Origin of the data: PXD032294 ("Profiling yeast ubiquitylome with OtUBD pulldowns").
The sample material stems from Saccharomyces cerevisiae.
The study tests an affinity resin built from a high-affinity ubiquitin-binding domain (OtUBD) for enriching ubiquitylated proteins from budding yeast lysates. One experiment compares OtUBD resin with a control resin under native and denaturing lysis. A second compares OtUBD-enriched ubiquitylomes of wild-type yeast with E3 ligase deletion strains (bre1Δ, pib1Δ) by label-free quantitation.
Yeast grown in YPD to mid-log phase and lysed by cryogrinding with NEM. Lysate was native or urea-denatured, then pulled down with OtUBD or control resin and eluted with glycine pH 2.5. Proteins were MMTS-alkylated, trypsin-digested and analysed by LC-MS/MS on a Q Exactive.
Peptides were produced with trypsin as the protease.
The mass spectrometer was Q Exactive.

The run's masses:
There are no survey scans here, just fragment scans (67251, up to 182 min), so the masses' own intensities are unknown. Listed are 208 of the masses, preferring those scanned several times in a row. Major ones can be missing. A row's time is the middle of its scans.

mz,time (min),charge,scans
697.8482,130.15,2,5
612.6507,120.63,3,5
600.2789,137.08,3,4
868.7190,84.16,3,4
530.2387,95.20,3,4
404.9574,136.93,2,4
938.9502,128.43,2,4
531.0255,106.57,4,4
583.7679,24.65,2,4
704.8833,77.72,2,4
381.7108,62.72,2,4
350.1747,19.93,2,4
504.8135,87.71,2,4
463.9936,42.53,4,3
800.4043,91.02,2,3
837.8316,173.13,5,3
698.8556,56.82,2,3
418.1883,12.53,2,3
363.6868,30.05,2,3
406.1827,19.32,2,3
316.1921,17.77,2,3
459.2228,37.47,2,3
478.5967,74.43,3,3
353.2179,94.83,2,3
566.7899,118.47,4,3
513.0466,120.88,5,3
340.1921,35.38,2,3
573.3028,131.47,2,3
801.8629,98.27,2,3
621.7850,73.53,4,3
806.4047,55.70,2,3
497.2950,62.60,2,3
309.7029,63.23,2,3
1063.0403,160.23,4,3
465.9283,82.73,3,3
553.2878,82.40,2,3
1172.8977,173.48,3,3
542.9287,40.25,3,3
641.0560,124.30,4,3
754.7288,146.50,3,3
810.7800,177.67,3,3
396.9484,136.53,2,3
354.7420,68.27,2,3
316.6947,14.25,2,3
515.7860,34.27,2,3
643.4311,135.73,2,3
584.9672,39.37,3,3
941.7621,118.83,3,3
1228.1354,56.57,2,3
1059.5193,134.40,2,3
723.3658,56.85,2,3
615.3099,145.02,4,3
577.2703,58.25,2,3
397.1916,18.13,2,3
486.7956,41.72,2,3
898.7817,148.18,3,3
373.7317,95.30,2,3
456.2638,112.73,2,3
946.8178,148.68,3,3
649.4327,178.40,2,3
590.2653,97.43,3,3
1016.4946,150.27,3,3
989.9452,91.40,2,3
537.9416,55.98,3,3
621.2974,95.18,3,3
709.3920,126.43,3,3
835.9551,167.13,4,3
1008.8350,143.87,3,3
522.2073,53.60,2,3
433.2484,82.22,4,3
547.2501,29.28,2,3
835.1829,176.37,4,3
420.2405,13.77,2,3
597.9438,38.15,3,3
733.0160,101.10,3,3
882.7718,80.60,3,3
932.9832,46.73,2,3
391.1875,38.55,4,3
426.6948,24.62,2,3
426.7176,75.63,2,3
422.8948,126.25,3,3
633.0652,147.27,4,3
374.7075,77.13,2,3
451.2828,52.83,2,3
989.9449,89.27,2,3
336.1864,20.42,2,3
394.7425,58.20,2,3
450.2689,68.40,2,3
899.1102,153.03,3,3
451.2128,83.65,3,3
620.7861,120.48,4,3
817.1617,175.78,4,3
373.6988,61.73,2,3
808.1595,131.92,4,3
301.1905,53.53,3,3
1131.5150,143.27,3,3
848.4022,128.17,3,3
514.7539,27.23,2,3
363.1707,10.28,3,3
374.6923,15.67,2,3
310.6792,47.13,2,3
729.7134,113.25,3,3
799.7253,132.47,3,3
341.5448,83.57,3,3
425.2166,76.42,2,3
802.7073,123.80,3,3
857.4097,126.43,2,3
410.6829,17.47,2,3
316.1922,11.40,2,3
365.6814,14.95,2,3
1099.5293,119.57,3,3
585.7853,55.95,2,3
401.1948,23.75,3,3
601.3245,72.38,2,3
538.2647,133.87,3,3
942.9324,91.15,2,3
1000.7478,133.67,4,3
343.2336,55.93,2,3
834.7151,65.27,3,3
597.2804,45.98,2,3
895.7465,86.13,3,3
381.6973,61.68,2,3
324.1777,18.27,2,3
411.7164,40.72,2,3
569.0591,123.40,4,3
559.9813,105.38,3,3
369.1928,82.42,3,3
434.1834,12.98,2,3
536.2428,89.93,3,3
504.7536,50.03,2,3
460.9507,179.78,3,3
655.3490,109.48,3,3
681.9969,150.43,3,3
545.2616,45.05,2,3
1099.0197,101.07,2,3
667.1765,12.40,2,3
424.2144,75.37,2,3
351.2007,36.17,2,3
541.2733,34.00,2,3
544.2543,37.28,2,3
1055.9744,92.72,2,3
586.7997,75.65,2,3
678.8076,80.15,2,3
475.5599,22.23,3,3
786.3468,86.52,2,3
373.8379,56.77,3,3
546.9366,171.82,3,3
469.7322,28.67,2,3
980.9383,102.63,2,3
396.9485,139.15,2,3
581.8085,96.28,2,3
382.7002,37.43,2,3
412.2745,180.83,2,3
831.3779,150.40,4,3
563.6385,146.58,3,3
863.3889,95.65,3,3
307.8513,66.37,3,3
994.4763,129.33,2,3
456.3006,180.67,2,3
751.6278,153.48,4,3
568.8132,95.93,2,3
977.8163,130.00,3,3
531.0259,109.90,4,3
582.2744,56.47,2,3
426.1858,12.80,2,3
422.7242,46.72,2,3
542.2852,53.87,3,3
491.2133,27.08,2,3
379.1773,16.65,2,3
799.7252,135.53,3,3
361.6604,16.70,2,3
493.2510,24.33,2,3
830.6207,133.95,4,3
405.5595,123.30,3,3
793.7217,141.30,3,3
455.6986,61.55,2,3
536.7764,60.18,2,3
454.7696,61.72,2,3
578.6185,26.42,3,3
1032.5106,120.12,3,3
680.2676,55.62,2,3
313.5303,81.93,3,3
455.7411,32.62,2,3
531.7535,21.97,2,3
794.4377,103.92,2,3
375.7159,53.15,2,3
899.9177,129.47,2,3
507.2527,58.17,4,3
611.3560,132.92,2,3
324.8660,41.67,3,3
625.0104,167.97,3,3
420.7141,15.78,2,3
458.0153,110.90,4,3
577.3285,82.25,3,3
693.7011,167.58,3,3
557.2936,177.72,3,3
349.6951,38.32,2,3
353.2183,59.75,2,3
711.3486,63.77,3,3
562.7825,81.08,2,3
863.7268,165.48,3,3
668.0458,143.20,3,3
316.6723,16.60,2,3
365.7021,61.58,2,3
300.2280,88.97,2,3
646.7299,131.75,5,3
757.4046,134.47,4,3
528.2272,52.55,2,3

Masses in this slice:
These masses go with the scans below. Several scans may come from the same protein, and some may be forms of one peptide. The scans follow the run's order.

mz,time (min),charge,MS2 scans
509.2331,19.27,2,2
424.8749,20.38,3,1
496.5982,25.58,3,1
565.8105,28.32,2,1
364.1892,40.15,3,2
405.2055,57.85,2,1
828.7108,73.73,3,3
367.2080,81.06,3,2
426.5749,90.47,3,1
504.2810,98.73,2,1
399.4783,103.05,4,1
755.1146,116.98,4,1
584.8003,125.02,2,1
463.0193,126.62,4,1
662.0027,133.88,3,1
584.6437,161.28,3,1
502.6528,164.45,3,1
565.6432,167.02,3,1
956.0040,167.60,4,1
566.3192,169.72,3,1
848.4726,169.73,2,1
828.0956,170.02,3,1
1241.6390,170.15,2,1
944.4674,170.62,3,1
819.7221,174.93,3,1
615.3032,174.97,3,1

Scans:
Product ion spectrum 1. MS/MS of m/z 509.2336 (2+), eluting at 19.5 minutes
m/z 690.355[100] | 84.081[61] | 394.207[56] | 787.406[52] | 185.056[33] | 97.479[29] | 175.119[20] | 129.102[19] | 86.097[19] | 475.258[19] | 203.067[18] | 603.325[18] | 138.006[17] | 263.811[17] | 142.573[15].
Peak assignments: y1 +R (175.119) | y4 +QAT (475.258) | y5 +Q (603.325) | y6 +S (690.355) | y7 +P (787.406) | y7^2 (394.207) | a2 (203.067)
Call: DDPSQQATR
Confidence: 0.99
Alternative assignments: none in contention
Protein: 2-isopropylmalate synthase (LEU4, P06208) (or a close relative)

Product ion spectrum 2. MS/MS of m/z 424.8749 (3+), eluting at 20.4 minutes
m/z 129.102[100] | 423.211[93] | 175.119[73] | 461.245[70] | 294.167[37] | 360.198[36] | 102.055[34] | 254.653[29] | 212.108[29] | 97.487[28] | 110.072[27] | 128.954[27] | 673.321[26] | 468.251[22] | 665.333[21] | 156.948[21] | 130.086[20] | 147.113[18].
Peak assignments: y1 +R (175.119) | y3 +AN (360.198) | y4 +T (461.245) | b2 +RH (294.167) | b3 +E (423.211) | b3^2 (212.108) | b5 +IE (665.333) | y6-64 (673.321) | E immonium (102.055) | H immonium (110.072)
Call: RHEIEM[+15.9949]TANR
Confidence: 0.99
Alternative assignments: none in contention
Protein: mRNA cap guanine-N(7) methyltransferase (ABD1, P32783)

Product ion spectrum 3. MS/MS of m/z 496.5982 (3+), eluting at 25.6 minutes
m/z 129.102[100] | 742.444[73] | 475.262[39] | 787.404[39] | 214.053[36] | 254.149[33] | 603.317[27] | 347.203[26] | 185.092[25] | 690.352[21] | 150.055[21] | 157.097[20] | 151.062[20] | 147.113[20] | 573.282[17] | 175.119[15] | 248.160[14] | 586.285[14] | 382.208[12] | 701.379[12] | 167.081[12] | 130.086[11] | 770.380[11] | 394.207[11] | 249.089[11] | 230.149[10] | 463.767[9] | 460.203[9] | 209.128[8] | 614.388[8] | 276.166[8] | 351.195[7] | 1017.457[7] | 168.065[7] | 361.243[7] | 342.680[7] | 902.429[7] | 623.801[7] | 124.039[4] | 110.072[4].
Compared with scan 1, the neutral mass is about 470.32 Da heavier. Recurring here: that scan's y1, y4, y5, y6, y7 and y7^2.
Peak assignments: y1 +R (175.119) | y2 +T (276.166) | y3 +A (347.203) | y4 +Q (475.262) | y5 +Q (603.317) | y6 +S (690.352) | y7 +P (787.404) | y7^2 (394.207) | y8 +D (902.429) | y9 +D (1017.457) | y10^2 +K (573.282) | y11^2 +T (623.801) | b6 (701.379) | b6^2 (351.195) | y5-17 (586.285) | y7-17 (770.380) | b6-17^2 (342.680) | internal TKDD (460.203)
Call: KLTKDDPSQQATR
Confidence: 0.99
Alternative assignments: none in contention
Protein: 2-isopropylmalate synthase (LEU4, P06208) (or a close relative)

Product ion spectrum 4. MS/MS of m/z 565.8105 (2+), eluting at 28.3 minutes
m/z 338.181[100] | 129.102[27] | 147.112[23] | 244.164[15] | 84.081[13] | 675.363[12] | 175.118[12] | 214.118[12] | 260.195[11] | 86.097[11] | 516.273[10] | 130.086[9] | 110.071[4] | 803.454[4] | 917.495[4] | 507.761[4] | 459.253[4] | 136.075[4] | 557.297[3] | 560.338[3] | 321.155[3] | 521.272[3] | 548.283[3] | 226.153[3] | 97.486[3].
Peak assignments: y1 +K (147.112) | y2 +L (260.195) | y5 +NSV (560.338) | y6 +D (675.363) | y6^2 (338.181) | y7 +K (803.454) | y8 +N (917.495) | y8^2 (459.253) | y9^2 +N (516.273) | b2 +VN (214.118) | y1-18 (129.102) | y1-17 (130.086) | y9-17^2 (507.761) | p-17^2 (557.297) | K-17 immonium (84.081) | L/I immonium (86.097)
Call: VNNKDNSVLK
Confidence: 0.99
Alternative assignments: none in contention
Protein: Importin subunit beta-3 (PSE1, P32337)

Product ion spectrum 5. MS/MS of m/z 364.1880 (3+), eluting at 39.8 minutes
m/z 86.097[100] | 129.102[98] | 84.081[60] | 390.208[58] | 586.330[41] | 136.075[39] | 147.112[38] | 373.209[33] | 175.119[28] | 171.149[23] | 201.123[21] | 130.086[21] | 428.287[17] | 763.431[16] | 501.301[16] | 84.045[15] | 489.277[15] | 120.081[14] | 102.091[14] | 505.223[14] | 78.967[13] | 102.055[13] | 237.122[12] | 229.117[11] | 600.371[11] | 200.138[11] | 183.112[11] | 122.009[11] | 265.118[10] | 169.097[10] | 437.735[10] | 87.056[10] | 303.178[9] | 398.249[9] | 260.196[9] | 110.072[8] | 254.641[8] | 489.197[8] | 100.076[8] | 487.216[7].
Peak assignments: y1 +R (175.119) | y2 +Q (303.178) | y3 +S (390.208) | y4 +V (489.277) | y5 +P (586.330) | b4 (505.223) | b4-18 (487.216) | a1 (122.009) | Q-17 immonium (84.045) | K-17 immonium (84.081) | L/I immonium (86.097) | N immonium (87.056)
Call: C[+45.9877]NKIPVSQR
Confidence: 0.99
Alternative assignments: none in contention
Protein: 2-isopropylmalate synthase (LEU4, P06208)
Apparently also in the isolation window: VVEYVKPEK (3+), giving y1 (147.112) | y3 (373.209) | y4 (501.301) | y5 (600.371) | y6 (763.431)

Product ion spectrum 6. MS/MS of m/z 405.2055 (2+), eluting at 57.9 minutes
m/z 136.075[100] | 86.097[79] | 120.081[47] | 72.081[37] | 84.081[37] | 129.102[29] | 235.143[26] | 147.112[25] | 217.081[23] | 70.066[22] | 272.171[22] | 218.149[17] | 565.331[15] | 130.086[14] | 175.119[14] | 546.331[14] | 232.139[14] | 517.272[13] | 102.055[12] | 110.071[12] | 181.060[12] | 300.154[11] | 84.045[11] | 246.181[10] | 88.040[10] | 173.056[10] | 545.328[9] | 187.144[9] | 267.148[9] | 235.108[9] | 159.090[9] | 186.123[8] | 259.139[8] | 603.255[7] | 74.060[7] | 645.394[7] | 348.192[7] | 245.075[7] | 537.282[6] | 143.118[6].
Peak assignments: y1 +K (147.112) | y2 +A (218.149) | y5 +SFL (565.331) | b2 +DE (245.075) | y1-18 (129.102) | y1-17 (130.086) | a1 (88.040) | a2 (217.081) | internal SFL (348.192) | E-18 immonium (84.045) | K-17 immonium (84.081) | L/I immonium (86.097) | E immonium (102.055) | F immonium (120.081)
Call: DESFLAK
Confidence: 0.80
Alternative assignments: something unlisted (0.20)
Protein: Exocyst complex component SEC15 (SEC15, P22224), if the peptide is right

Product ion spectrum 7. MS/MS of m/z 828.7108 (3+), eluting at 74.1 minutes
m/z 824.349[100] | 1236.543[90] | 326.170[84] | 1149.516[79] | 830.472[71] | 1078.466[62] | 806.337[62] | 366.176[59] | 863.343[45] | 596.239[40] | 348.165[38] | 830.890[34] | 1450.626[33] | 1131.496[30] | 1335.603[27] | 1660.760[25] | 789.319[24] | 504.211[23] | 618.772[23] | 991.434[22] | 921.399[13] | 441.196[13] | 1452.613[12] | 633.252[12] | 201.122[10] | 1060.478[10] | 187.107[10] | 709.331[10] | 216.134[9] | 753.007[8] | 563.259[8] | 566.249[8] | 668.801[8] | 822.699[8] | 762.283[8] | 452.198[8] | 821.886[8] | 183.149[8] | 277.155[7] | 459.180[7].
Peak assignments: nothing assigned
Call: unassigned

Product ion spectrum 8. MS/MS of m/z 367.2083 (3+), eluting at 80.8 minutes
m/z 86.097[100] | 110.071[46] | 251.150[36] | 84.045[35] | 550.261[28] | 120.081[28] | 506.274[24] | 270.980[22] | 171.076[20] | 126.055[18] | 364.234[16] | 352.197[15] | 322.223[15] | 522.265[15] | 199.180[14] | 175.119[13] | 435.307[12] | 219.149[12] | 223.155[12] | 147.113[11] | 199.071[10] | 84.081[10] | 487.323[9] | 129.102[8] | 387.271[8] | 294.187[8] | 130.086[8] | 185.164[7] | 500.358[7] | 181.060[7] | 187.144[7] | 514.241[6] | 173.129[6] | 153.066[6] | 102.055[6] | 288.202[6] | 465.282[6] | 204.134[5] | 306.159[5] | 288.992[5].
Peak assignments: nothing assigned
Call: unknown

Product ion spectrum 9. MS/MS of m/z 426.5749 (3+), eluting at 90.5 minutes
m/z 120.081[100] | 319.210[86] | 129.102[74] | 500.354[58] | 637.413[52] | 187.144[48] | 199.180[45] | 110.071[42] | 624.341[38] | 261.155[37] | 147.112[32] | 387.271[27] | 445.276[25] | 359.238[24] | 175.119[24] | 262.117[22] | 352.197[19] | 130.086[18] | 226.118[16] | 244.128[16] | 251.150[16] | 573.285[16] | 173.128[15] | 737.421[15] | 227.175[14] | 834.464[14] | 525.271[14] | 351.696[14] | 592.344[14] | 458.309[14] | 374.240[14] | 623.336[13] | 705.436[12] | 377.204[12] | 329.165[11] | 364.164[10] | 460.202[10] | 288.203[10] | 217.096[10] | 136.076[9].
Peak assignments: y1 +K (147.112) | y2 +N (261.155) | y3 +I (374.240) | y4 +A (445.276) | y5 +F (592.344) | y7 +EL (834.464) | b5 (573.285) | y1-18 (129.102) | y1-17 (130.086) | y2-17 (244.128) | a2 (173.128) | internal SDKE (460.202) | F immonium (120.081)
Call: LSDKELFAINK
Confidence: 0.99
Alternative assignments: none in contention
Protein: V-type proton ATPase subunit B (VMA2, P16140)

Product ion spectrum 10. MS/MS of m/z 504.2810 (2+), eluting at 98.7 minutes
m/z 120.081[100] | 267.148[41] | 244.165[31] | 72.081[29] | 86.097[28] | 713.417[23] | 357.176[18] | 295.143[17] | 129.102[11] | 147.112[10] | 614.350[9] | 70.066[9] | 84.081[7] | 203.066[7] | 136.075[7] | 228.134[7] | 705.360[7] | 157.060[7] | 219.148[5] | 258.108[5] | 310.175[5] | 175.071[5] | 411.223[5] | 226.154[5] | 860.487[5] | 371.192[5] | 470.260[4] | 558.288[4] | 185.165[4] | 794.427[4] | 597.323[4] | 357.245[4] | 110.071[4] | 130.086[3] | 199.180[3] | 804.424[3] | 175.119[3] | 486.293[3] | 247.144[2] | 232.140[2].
Peak assignments: y1 +K (147.112) | y2 +P (244.165) | y3 +I (357.245) | y4 +E (486.293) | y5 +Q (614.350) | y6 +V (713.417) | y7 +F (860.487) | b2 +FF (295.143) | y1-18 (129.102) | y1-17 (130.086) | y2-18 (226.154) | y5-17 (597.323) | a2 (267.148) | internal FV-28 (219.148) | internal VQ (228.134) | internal FV (247.144) | internal QE (258.108) | internal VQE (357.176) | internal QEI (371.192) | internal VQEI (470.260) | P immonium (70.066) | V immonium (72.081) | K-17 immonium (84.081) | L/I immonium (86.097) | F immonium (120.081)
Call: FFVQEIPK
Confidence: 0.99
Alternative assignments: none in contention
Protein: mRNA cap guanine-N(7) methyltransferase (ABD1, P32783)
Apparently also in the isolation window: SDVFFTYK (2+), giving b2 (203.066) | y2 (310.175) | y3 (411.223) | y4 (558.288) | y5 (705.360) | y6 (804.424)

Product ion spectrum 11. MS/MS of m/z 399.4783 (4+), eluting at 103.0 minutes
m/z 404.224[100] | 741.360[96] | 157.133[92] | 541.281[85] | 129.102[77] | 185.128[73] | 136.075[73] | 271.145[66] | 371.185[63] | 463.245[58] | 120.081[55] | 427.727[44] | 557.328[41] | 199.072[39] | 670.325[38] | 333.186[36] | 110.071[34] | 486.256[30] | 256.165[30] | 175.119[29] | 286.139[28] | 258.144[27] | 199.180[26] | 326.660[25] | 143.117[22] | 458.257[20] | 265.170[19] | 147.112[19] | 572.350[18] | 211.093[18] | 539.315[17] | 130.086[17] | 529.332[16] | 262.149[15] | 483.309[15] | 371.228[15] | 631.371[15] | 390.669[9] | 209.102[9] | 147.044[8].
Peak assignments: y1 +R (175.119) | y2 +S (262.149) | y3 +A (333.186) | y4 +A (404.224) | y5 +H (541.281) | y5^2 (271.145) | y6 +E (670.325) | y7 +A (741.360) | y7^2 (371.185) | y8^2 +L (427.727) | y9^2 +A (463.245) | b5 (557.328) | b7^2 +IA (371.228) | y6-18^2 (326.660) | b5-18 (539.315) | a5 (529.332) | internal IA-28 (157.133) | internal IA (185.128) | internal HA (209.102) | internal ALA (256.165) | internal KE (258.144) | internal KESI (458.257) | H immonium (110.071)
Call: VKESIIALAEHAASR
Confidence: 0.99
Alternative assignments: none in contention
Protein: 2-isopropylmalate synthase (LEU4, P06208)

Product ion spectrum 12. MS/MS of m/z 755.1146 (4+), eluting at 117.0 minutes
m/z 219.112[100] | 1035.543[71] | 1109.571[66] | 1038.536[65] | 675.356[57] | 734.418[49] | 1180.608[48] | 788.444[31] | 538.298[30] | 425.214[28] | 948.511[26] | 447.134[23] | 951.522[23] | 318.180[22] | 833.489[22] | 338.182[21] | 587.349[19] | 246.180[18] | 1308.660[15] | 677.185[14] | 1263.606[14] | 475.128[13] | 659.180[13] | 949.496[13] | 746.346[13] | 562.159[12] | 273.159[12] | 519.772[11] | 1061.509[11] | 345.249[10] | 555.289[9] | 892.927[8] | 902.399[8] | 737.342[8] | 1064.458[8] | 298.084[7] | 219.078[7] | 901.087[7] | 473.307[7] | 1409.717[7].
Peak assignments: y2 +YR (338.182) | y3 +S (425.214) | y4 +L (538.298) | y5 +H (675.356) | y6 +I (788.444) | y8 +SY (1038.536) | y8^2 (519.772) | y9 +A (1109.571) | y9^2 (555.289) | y10 +A (1180.608) | y11 +Q (1308.660) | y12 +T (1409.717) | y17^2 (892.927) | y20^2 +HSL (1061.509) | b2 +FA (219.112) | b3 +V (318.180)
Call: FAVANYTEHSLGSGSSTQAASYIHLSYR
Confidence: 0.99
Alternative assignments: none in contention
Protein: 2-isopropylmalate synthase (LEU4, P06208)

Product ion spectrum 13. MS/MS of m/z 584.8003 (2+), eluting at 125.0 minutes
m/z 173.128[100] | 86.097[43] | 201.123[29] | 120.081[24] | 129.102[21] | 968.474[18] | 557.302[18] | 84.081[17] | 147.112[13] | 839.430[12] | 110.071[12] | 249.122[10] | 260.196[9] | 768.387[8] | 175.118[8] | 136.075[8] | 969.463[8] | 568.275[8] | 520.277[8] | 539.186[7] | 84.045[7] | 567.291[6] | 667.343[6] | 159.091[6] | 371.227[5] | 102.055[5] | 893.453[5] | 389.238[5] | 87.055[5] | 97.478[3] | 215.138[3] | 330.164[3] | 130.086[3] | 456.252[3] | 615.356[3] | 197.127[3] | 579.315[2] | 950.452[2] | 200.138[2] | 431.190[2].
Peak assignments: y1 +K (147.112) | y2 +L (260.196) | y3 +E (389.238) | y4 +M (520.277) | y5 +F (667.343) | y6 +T (768.387) | y7 +A (839.430) | y8 +E (968.474) | b2 +SL (201.123) | b3 +E (330.164) | y1-18 (129.102) | y1-17 (130.086) | y3-18 (371.227) | a2 (173.128) | internal TF (249.122) | E-18 immonium (84.045) | K-17 immonium (84.081) | L/I immonium (86.097) | E immonium (102.055) | F immonium (120.081)
Call: SLEATFMELK
Confidence: 0.99
Alternative assignments: none in contention
Protein: Exocyst complex component SEC15 (SEC15, P22224)

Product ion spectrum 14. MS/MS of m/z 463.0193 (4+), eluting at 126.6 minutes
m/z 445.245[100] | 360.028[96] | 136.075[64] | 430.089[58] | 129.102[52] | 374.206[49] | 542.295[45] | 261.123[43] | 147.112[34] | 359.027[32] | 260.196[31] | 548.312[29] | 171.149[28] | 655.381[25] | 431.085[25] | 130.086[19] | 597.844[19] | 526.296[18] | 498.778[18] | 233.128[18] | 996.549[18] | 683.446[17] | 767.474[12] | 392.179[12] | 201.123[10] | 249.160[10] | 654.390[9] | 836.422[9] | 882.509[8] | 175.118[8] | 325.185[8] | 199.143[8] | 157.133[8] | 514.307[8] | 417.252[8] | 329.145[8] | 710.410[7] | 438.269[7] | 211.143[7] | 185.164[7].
Peak assignments: y1 +K (147.112) | y2 +I (260.196) | y4 +HE (526.296) | y5 +K (654.390) | y6 +L (767.474) | y7 +D (882.509) | y8 +N (996.549) | y8^2 (498.778) | y9^2 +V (548.312) | y10^2 +V (597.844) | b2 +PY (261.123) | b3 +L (374.206) | b4 +A (445.245) | b5 +P (542.295) | b6 +L (655.381) | y1-18 (129.102) | y1-17 (130.086) | a2 (233.128) | a4 (417.252) | internal VV-28 (171.149) | internal VV (199.143) | internal PL (211.143) | internal VND (329.145) | Y immonium (136.075)
Call: PYLAPLVVNDLKHEIK
Confidence: 0.99
Alternative assignments: none in contention
Protein: Triacylglycerol lipase 3 (TGL3, P40308)

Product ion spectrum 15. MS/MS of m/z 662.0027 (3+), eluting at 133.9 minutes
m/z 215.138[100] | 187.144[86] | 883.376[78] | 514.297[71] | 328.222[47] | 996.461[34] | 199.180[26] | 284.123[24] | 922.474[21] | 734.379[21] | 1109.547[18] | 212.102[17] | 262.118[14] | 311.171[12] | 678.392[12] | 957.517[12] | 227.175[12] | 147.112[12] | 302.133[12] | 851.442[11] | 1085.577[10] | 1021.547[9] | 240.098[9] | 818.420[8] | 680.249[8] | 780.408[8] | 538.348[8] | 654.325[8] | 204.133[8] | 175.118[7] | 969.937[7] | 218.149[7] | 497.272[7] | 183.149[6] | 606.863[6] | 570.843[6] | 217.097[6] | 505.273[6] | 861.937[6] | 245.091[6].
Peak assignments: y1 +K (147.112) | y2 +A (218.149) | y14^2 (818.420) | y15^2 +S (861.937) | b2 +FN (262.118) | b2-17 (245.091)
Call: FNSPIEISMRDESFLAK
Confidence: 0.65
Alternative assignments: something unlisted (0.35)
Protein: Exocyst complex component SEC15 (SEC15, P22224), if the peptide is right

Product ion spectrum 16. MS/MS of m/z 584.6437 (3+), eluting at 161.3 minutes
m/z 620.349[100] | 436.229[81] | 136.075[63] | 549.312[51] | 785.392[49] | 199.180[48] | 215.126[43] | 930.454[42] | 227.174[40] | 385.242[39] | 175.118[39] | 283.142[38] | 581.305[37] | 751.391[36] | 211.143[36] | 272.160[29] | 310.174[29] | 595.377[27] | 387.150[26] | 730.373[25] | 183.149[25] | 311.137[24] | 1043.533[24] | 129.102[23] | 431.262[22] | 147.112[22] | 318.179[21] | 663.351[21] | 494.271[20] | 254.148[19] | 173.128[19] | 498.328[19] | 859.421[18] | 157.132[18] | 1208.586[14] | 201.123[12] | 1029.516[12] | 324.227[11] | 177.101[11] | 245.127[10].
Peak assignments: y1 +R (175.118) | y3 +FN (436.229) | y4 +I (549.312) | y5 +A (620.349) | y6 +M (751.391) | b2 +LL (227.174) | b4 +GF (431.262) | a2 (199.180) | internal LGF (318.179) | internal PSSD (387.150)
Call: LLGFLPSSDAMAIFNR
Confidence: 0.99
Alternative assignments: none in contention
Protein: Importin subunit beta-3 (PSE1, P32337)
Apparently also in the isolation window: ISALIPLIAESYGIYK (3+), giving y1 (147.112) | b2 (201.123) | b3 (272.160) | y2 (310.174) | b4 (385.242) | b5 (498.328) | b6 (595.377) | y6 (730.373) | y7 (859.421) | y8 (930.454) | y9 (1043.533)

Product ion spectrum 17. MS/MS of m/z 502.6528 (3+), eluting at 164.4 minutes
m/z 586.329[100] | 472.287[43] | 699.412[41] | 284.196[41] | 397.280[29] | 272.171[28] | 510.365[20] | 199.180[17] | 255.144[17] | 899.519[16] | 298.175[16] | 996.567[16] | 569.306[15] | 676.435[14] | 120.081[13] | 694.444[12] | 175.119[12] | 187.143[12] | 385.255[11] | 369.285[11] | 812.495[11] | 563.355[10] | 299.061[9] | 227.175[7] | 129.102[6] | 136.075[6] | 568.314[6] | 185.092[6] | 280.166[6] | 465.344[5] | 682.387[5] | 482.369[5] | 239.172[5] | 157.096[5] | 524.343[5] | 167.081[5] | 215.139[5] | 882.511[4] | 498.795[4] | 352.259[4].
Peak assignments: y1 +R (175.119) | y2 +P (272.171) | y3 +L (385.255) | y4 +S (472.287) | y5 +N (586.329) | y6 +L (699.412) | y7 +L (812.495) | y9^2 +PS (498.795) | b3 +LGI (284.196) | b4 +L (397.280) | b5 +L (510.365) | b7 +PS (694.444) | y2-17 (255.144) | y5-18 (568.314) | y5-17 (569.306) | y6-17 (682.387) | b7-18 (676.435) | a4 (369.285) | a5 (482.369) | internal PS-28 (157.096) | internal PS-18 (167.081) | internal PS (185.092) | internal IL-28 (199.180) | internal IL (227.175) | internal LPS-18 (280.166) | internal LPS (298.175)
Call: LGILLPSLLNSLPR
Confidence: 0.99
Alternative assignments: none in contention
Protein: Importin subunit beta-3 (PSE1, P32337)

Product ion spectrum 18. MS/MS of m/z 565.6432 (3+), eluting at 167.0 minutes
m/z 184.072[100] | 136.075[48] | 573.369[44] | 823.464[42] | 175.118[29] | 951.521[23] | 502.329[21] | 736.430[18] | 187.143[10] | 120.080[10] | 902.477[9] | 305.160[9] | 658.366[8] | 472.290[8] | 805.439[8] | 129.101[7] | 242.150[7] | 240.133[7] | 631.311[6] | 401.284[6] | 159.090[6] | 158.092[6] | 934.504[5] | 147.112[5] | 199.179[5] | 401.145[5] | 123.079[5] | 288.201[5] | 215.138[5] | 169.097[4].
Peak assignments: y1 +R (175.118) | y2 +L (288.201) | y3 +L (401.284) | y4 +T (502.329) | y5 +A (573.369) | y6 +Y (736.430) | y7 +S (823.464) | y8 +Q (951.521) | b6 (631.311) | y1-17 (158.092) | b2-18 (169.097) | b3-18 (240.133) | internal TL-28 (187.143) | internal TL (215.138) | internal LQ (242.150) | Y immonium (136.075)
Call: VSAMELLQSYATLLR
Confidence: 0.99
Alternative assignments: none in contention
Protein: Importin subunit beta-3 (PSE1, P32337)

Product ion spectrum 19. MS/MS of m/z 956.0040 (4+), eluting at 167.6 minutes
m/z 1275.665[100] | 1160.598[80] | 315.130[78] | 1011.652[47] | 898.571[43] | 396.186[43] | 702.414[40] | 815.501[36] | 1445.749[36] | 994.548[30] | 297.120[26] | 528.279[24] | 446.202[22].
Peak assignments: y6 (702.414) | y7 +L (815.501) | y13 (1445.749) | b3 +ENA (315.130) | b18^2 (994.548) | b3-18 (297.120) | b4-18 (396.186)
Call: ENAVLYKPTFLANQITLALM[+15.9949]QGLDTEDLTNQLVK
Confidence: 0.60
Alternative assignments: something unlisted (0.40)
Protein: Coatomer subunit epsilon (SEC28, P40509), if the peptide is right

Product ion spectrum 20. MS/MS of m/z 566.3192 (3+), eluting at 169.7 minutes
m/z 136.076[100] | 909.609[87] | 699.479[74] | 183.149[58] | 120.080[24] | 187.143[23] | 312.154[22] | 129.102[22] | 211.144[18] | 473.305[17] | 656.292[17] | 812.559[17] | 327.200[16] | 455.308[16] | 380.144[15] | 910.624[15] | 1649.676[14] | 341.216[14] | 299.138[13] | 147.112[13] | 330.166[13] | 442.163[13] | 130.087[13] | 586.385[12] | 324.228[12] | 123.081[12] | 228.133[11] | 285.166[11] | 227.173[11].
Peak assignments: y1 +K (147.112) | y4 +NVL (473.305) | y5 +L (586.385) | y6 +L (699.479) | y7 +L (812.559) | y8 +P (909.609) | y8^2 (455.308) | b3 +YYD (442.163) | b5 +TL (656.292) | y1-18 (129.102) | y1-17 (130.087) | a2 (299.138) | internal PL-28 (183.149) | internal PL (211.144) | internal LL (227.173) | internal LN (228.133) | internal DTL-18 (312.154) | internal PLL (324.228) | internal LNV (327.200) | internal DTL (330.166) | internal LLN (341.216) | internal YDT (380.144) | Y immonium (136.076)
Call: YYDTLMPLLLNVLK at M+1
Confidence: 0.99
Alternative assignments: none in contention
Protein: Importin subunit beta-3 (PSE1, P32337)

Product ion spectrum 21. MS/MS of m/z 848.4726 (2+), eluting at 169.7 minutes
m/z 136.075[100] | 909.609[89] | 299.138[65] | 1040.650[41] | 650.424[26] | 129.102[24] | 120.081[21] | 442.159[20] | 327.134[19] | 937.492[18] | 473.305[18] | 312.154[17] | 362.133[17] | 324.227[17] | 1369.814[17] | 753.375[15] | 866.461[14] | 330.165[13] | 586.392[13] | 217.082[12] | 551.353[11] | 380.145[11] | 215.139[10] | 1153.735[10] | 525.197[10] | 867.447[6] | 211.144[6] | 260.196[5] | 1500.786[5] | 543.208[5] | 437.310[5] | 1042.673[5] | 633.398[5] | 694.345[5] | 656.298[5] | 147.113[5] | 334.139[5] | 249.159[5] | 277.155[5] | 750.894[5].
Peak assignments: y1 +K (147.113) | y2 +L (260.196) | y4 +NV (473.305) | y5 +L (586.392) | y8 +PLL (909.609) | y9 +M (1040.650) | y10 +L (1153.735) | y12 +DT (1369.814) | b2 +YY (327.134) | b3 +D (442.159) | b4 +T (543.208) | b5 +L (656.298) | y1-18 (129.102) | b4-18 (525.197) | a2 (299.138) | internal PL (211.144) | internal TL (215.139) | internal DT (217.082) | internal DTL-18 (312.154) | internal PLL (324.227) | internal DTL (330.165) | internal YDT-18 (362.133) | internal YDT (380.145) | internal PLLL (437.310) | internal PLLLN (551.353) | internal PLLLNV (650.424) | Y immonium (136.075)
Call: YYDTLMPLLLNVLK
Confidence: 0.99
Alternative assignments: none in contention
Protein: Importin subunit beta-3 (PSE1, P32337)

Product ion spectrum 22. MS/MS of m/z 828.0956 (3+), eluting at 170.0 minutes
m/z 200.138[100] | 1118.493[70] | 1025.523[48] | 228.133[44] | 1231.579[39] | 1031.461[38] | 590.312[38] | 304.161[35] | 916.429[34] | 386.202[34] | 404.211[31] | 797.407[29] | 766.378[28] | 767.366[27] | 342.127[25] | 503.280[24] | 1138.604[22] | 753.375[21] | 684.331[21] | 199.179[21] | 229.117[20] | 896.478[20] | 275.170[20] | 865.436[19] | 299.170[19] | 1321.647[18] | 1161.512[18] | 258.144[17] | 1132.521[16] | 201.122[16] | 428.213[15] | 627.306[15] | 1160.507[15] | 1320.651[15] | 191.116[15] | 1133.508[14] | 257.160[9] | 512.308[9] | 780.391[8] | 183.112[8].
Peak assignments: y2 +QK (275.170) | y3 +E (404.211) | y4 +V (503.280) | y5 +S (590.312) | y6 +Y (753.375) | y7 +Y (916.429) | y8 +D (1031.461) | y9 +S (1118.493) | y10 +L (1231.579) | b2 +NI (228.133) | b3 +A (299.170) | b4 +E (428.213) | b6 +AQ (627.306) | b7 +G (684.331) | b8 +I (797.407) | b9 +V (896.478) | b10 +E (1025.523) | b11 +L (1138.604) | y2-18 (257.160) | y2-17 (258.144) | y3-18 (386.202) | b8-17 (780.391) | a2 (200.138) | internal LS-18 (183.112) | internal LS (201.122) | internal VE (229.117)
Call: NIAEAQGIVELLLSDYYSVEQK
Confidence: 0.99
Alternative assignments: none in contention
Protein: Coatomer subunit epsilon (SEC28, P40509)

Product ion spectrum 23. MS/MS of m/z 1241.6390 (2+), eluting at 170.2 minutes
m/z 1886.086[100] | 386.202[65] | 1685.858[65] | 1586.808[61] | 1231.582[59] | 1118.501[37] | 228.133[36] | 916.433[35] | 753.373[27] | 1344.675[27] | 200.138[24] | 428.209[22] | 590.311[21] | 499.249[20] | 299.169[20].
Same neutral mass as scan 22, at another charge and at about the same time. Recurring here: scan 22's b2, b3, b4, y5, y6, y7, y9 and y10.
Peak assignments: y5 (590.311) | y6 +Y (753.373) | y7 +Y (916.433) | y9 +SD (1118.501) | y10 +L (1231.582) | y11 +L (1344.675) | y13 +EL (1586.808) | y14 +V (1685.858) | b2 +NI (228.133) | b3 +A (299.169) | b4 +E (428.209) | b5 +A (499.249) | y3-18 (386.202) | a2 (200.138)
Call: NIAEAQGIVELLLSDYYSVEQK
Confidence: 0.99
Alternative assignments: none in contention
Protein: Coatomer subunit epsilon (SEC28, P40509)

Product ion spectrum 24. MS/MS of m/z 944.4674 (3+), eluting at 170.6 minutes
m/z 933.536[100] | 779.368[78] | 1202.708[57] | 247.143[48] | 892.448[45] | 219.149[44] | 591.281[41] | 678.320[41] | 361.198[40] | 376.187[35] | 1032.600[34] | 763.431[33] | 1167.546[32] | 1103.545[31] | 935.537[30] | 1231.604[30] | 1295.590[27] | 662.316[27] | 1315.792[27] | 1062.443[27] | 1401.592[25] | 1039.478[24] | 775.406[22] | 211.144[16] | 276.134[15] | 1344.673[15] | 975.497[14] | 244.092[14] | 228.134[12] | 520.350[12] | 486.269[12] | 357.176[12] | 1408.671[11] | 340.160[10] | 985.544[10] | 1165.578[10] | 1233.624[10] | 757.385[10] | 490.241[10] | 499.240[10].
Peak assignments: y2 +WR (361.198) | y3 +E (490.241) | y4 +T (591.281) | y5 +S (678.320) | y6 +T (779.368) | y7 +I (892.448) | y8 +M[+15.9949] (1039.478) | y9 +Q (1167.546) | y10 +Q (1295.590) | y11 +L (1408.671) | b3 +LGG (228.134) | b4 +E (357.176) | b8 (775.406) | b10 +PL (985.544) | y9-64 (1103.545) | y10-64 (1231.604) | b8-18 (757.385) | internal GGE (244.092) | internal PLFQ (486.269)
Call: LGGEYLAAPLFQYLQQM[+15.9949]ITSTEWR
Confidence: 0.90
Alternative assignments: none in contention
Protein: Importin subunit beta-3 (PSE1, P32337)

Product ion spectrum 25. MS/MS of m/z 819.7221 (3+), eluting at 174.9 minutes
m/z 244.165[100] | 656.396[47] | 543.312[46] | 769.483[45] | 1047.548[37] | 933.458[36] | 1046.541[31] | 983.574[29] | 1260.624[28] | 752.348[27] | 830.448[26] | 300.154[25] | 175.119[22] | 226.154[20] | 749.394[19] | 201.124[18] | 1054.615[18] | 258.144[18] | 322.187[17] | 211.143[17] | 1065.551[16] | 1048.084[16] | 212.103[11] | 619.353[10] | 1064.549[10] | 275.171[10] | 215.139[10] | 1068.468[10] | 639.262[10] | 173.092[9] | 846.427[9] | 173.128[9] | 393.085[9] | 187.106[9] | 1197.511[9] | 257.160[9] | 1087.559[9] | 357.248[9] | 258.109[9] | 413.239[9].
Peak assignments: y2 +PK (244.165) | y3 +I (357.248) | y5 +GE (543.312) | y6 +I (656.396) | y7 +L (769.483) | y9 +DV (983.574) | y10 +A (1054.615) | y12 +GC[+45.9877] (1260.624) | b6 (639.262) | b7 +L (752.348) | b11 (1068.468) | b12 +E (1197.511) | y2-18 (226.154) | internal LS-28 (173.128) | internal LS (201.124) | internal IP (211.143) | internal AEG (258.109) | internal IGE (300.154) | internal GC[+45.9877]AD (393.085) | internal LIGE (413.239)
Call: FAAM[+15.9949]MALSSAAEGC[+45.9877]ADVLIGEIPK
Confidence: 0.50
Alternative assignments: FAAMM[+15.9949]ALSSAAEGC[+45.9877]ADVLIGEIPK (0.40)
Same sequence; the site is what is uncertain.
Protein: Importin subunit beta-3 (PSE1, P32337)

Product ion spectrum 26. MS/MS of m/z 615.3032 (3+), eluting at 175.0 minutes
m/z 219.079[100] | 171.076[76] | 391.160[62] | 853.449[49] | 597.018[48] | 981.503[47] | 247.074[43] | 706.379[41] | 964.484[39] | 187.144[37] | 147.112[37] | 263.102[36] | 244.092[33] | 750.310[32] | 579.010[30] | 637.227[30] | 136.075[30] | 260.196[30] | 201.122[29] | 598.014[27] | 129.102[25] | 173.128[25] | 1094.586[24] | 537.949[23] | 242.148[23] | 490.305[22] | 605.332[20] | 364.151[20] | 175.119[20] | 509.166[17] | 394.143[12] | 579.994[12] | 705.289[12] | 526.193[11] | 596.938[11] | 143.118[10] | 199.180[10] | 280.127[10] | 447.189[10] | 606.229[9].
Peak assignments: y1 +K (147.112) | y2 +I (260.196) | y4 +MV (490.305) | y5 +D (605.332) | y6 +T (706.379) | y7 +F (853.449) | y8 +Q (981.503) | y9 +I (1094.586) | b2 +DM (247.074) | b3 +F (394.143) | b4 +D (509.166) | b5 +Q (637.227) | b6 +I (750.310) | y1-18 (129.102) | y8-17 (964.484) | a2 (219.079) | internal QI (242.148) | internal DQ (244.092) | internal FD (263.102) | internal FTD (364.151) | internal FDQ (391.160) | internal TDMV (447.189)
Call: DMFDQIIQFTDMVIK
Confidence: 0.99
Alternative assignments: none in contention
Protein: Importin subunit beta-3 (PSE1, P32337)

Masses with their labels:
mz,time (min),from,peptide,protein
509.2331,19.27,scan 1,DDPSQQATR,LEU4 (or a close relative)
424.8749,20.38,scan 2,RHEIEM[+15.9949]TANR,ABD1
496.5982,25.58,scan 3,KLTKDDPSQQATR,LEU4 (or a close relative)
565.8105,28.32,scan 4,VNNKDNSVLK,PSE1
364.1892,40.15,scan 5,C[+45.9877]NKIPVSQR,LEU4
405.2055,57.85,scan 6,DESFLAK (uncertain),"SEC15, if the peptide is right"
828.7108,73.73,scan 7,no label,-
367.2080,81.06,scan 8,no label,-
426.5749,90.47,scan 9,LSDKELFAINK,VMA2
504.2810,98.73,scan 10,FFVQEIPK,ABD1
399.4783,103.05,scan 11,VKESIIALAEHAASR,LEU4
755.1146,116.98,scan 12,FAVANYTEHSLGSGSSTQAASYIHLSYR,LEU4
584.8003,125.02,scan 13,SLEATFMELK,SEC15
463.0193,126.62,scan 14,PYLAPLVVNDLKHEIK,TGL3
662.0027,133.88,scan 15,FNSPIEISMRDESFLAK (uncertain),"SEC15, if the peptide is right"
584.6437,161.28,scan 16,LLGFLPSSDAMAIFNR,PSE1
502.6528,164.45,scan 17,LGILLPSLLNSLPR,PSE1
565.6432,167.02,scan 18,VSAMELLQSYATLLR,PSE1
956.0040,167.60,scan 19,ENAVLYKPTFLANQITLALM[+15.9949]QGLDTEDLTNQLVK (uncertain),"SEC28, if the peptide is right"
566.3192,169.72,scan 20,YYDTLMPLLLNVLK at M+1,PSE1
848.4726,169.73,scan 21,YYDTLMPLLLNVLK,PSE1
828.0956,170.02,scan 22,NIAEAQGIVELLLSDYYSVEQK,SEC28
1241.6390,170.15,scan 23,NIAEAQGIVELLLSDYYSVEQK,SEC28
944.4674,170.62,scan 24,LGGEYLAAPLFQYLQQM[+15.9949]ITSTEWR,PSE1
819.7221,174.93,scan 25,FAAM[+15.9949]MALSSAAEGC[+45.9877]ADVLIGEIPK (site uncertain),PSE1
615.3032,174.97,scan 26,DMFDQIIQFTDMVIK,PSE1

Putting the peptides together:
- Scans 1, 3, 5, 11 and 12: 5 peptides of 2-isopropylmalate synthase (LEU4, P06208). These scans cover residues 2-16, 188-200, 345-353 and 533-560 of its 619 residues. 2 of the peptides could also come from a close relative.
- Scans 2 and 10: 2 peptides of mRNA cap guanine-N(7) methyltransferase (ABD1, P32783). These scans cover residues 105-114 and 375-382 of its 436 residues.
- Scans 4, 16, 17, 18, 20, 21, 24, 25 and 26: 8 peptides of Importin subunit beta-3 (PSE1, P32337). These scans cover residues 216-229, 259-273, 359-382, 385-408, 531-554, 676-690 and 1060-1075 of its 1089 residues.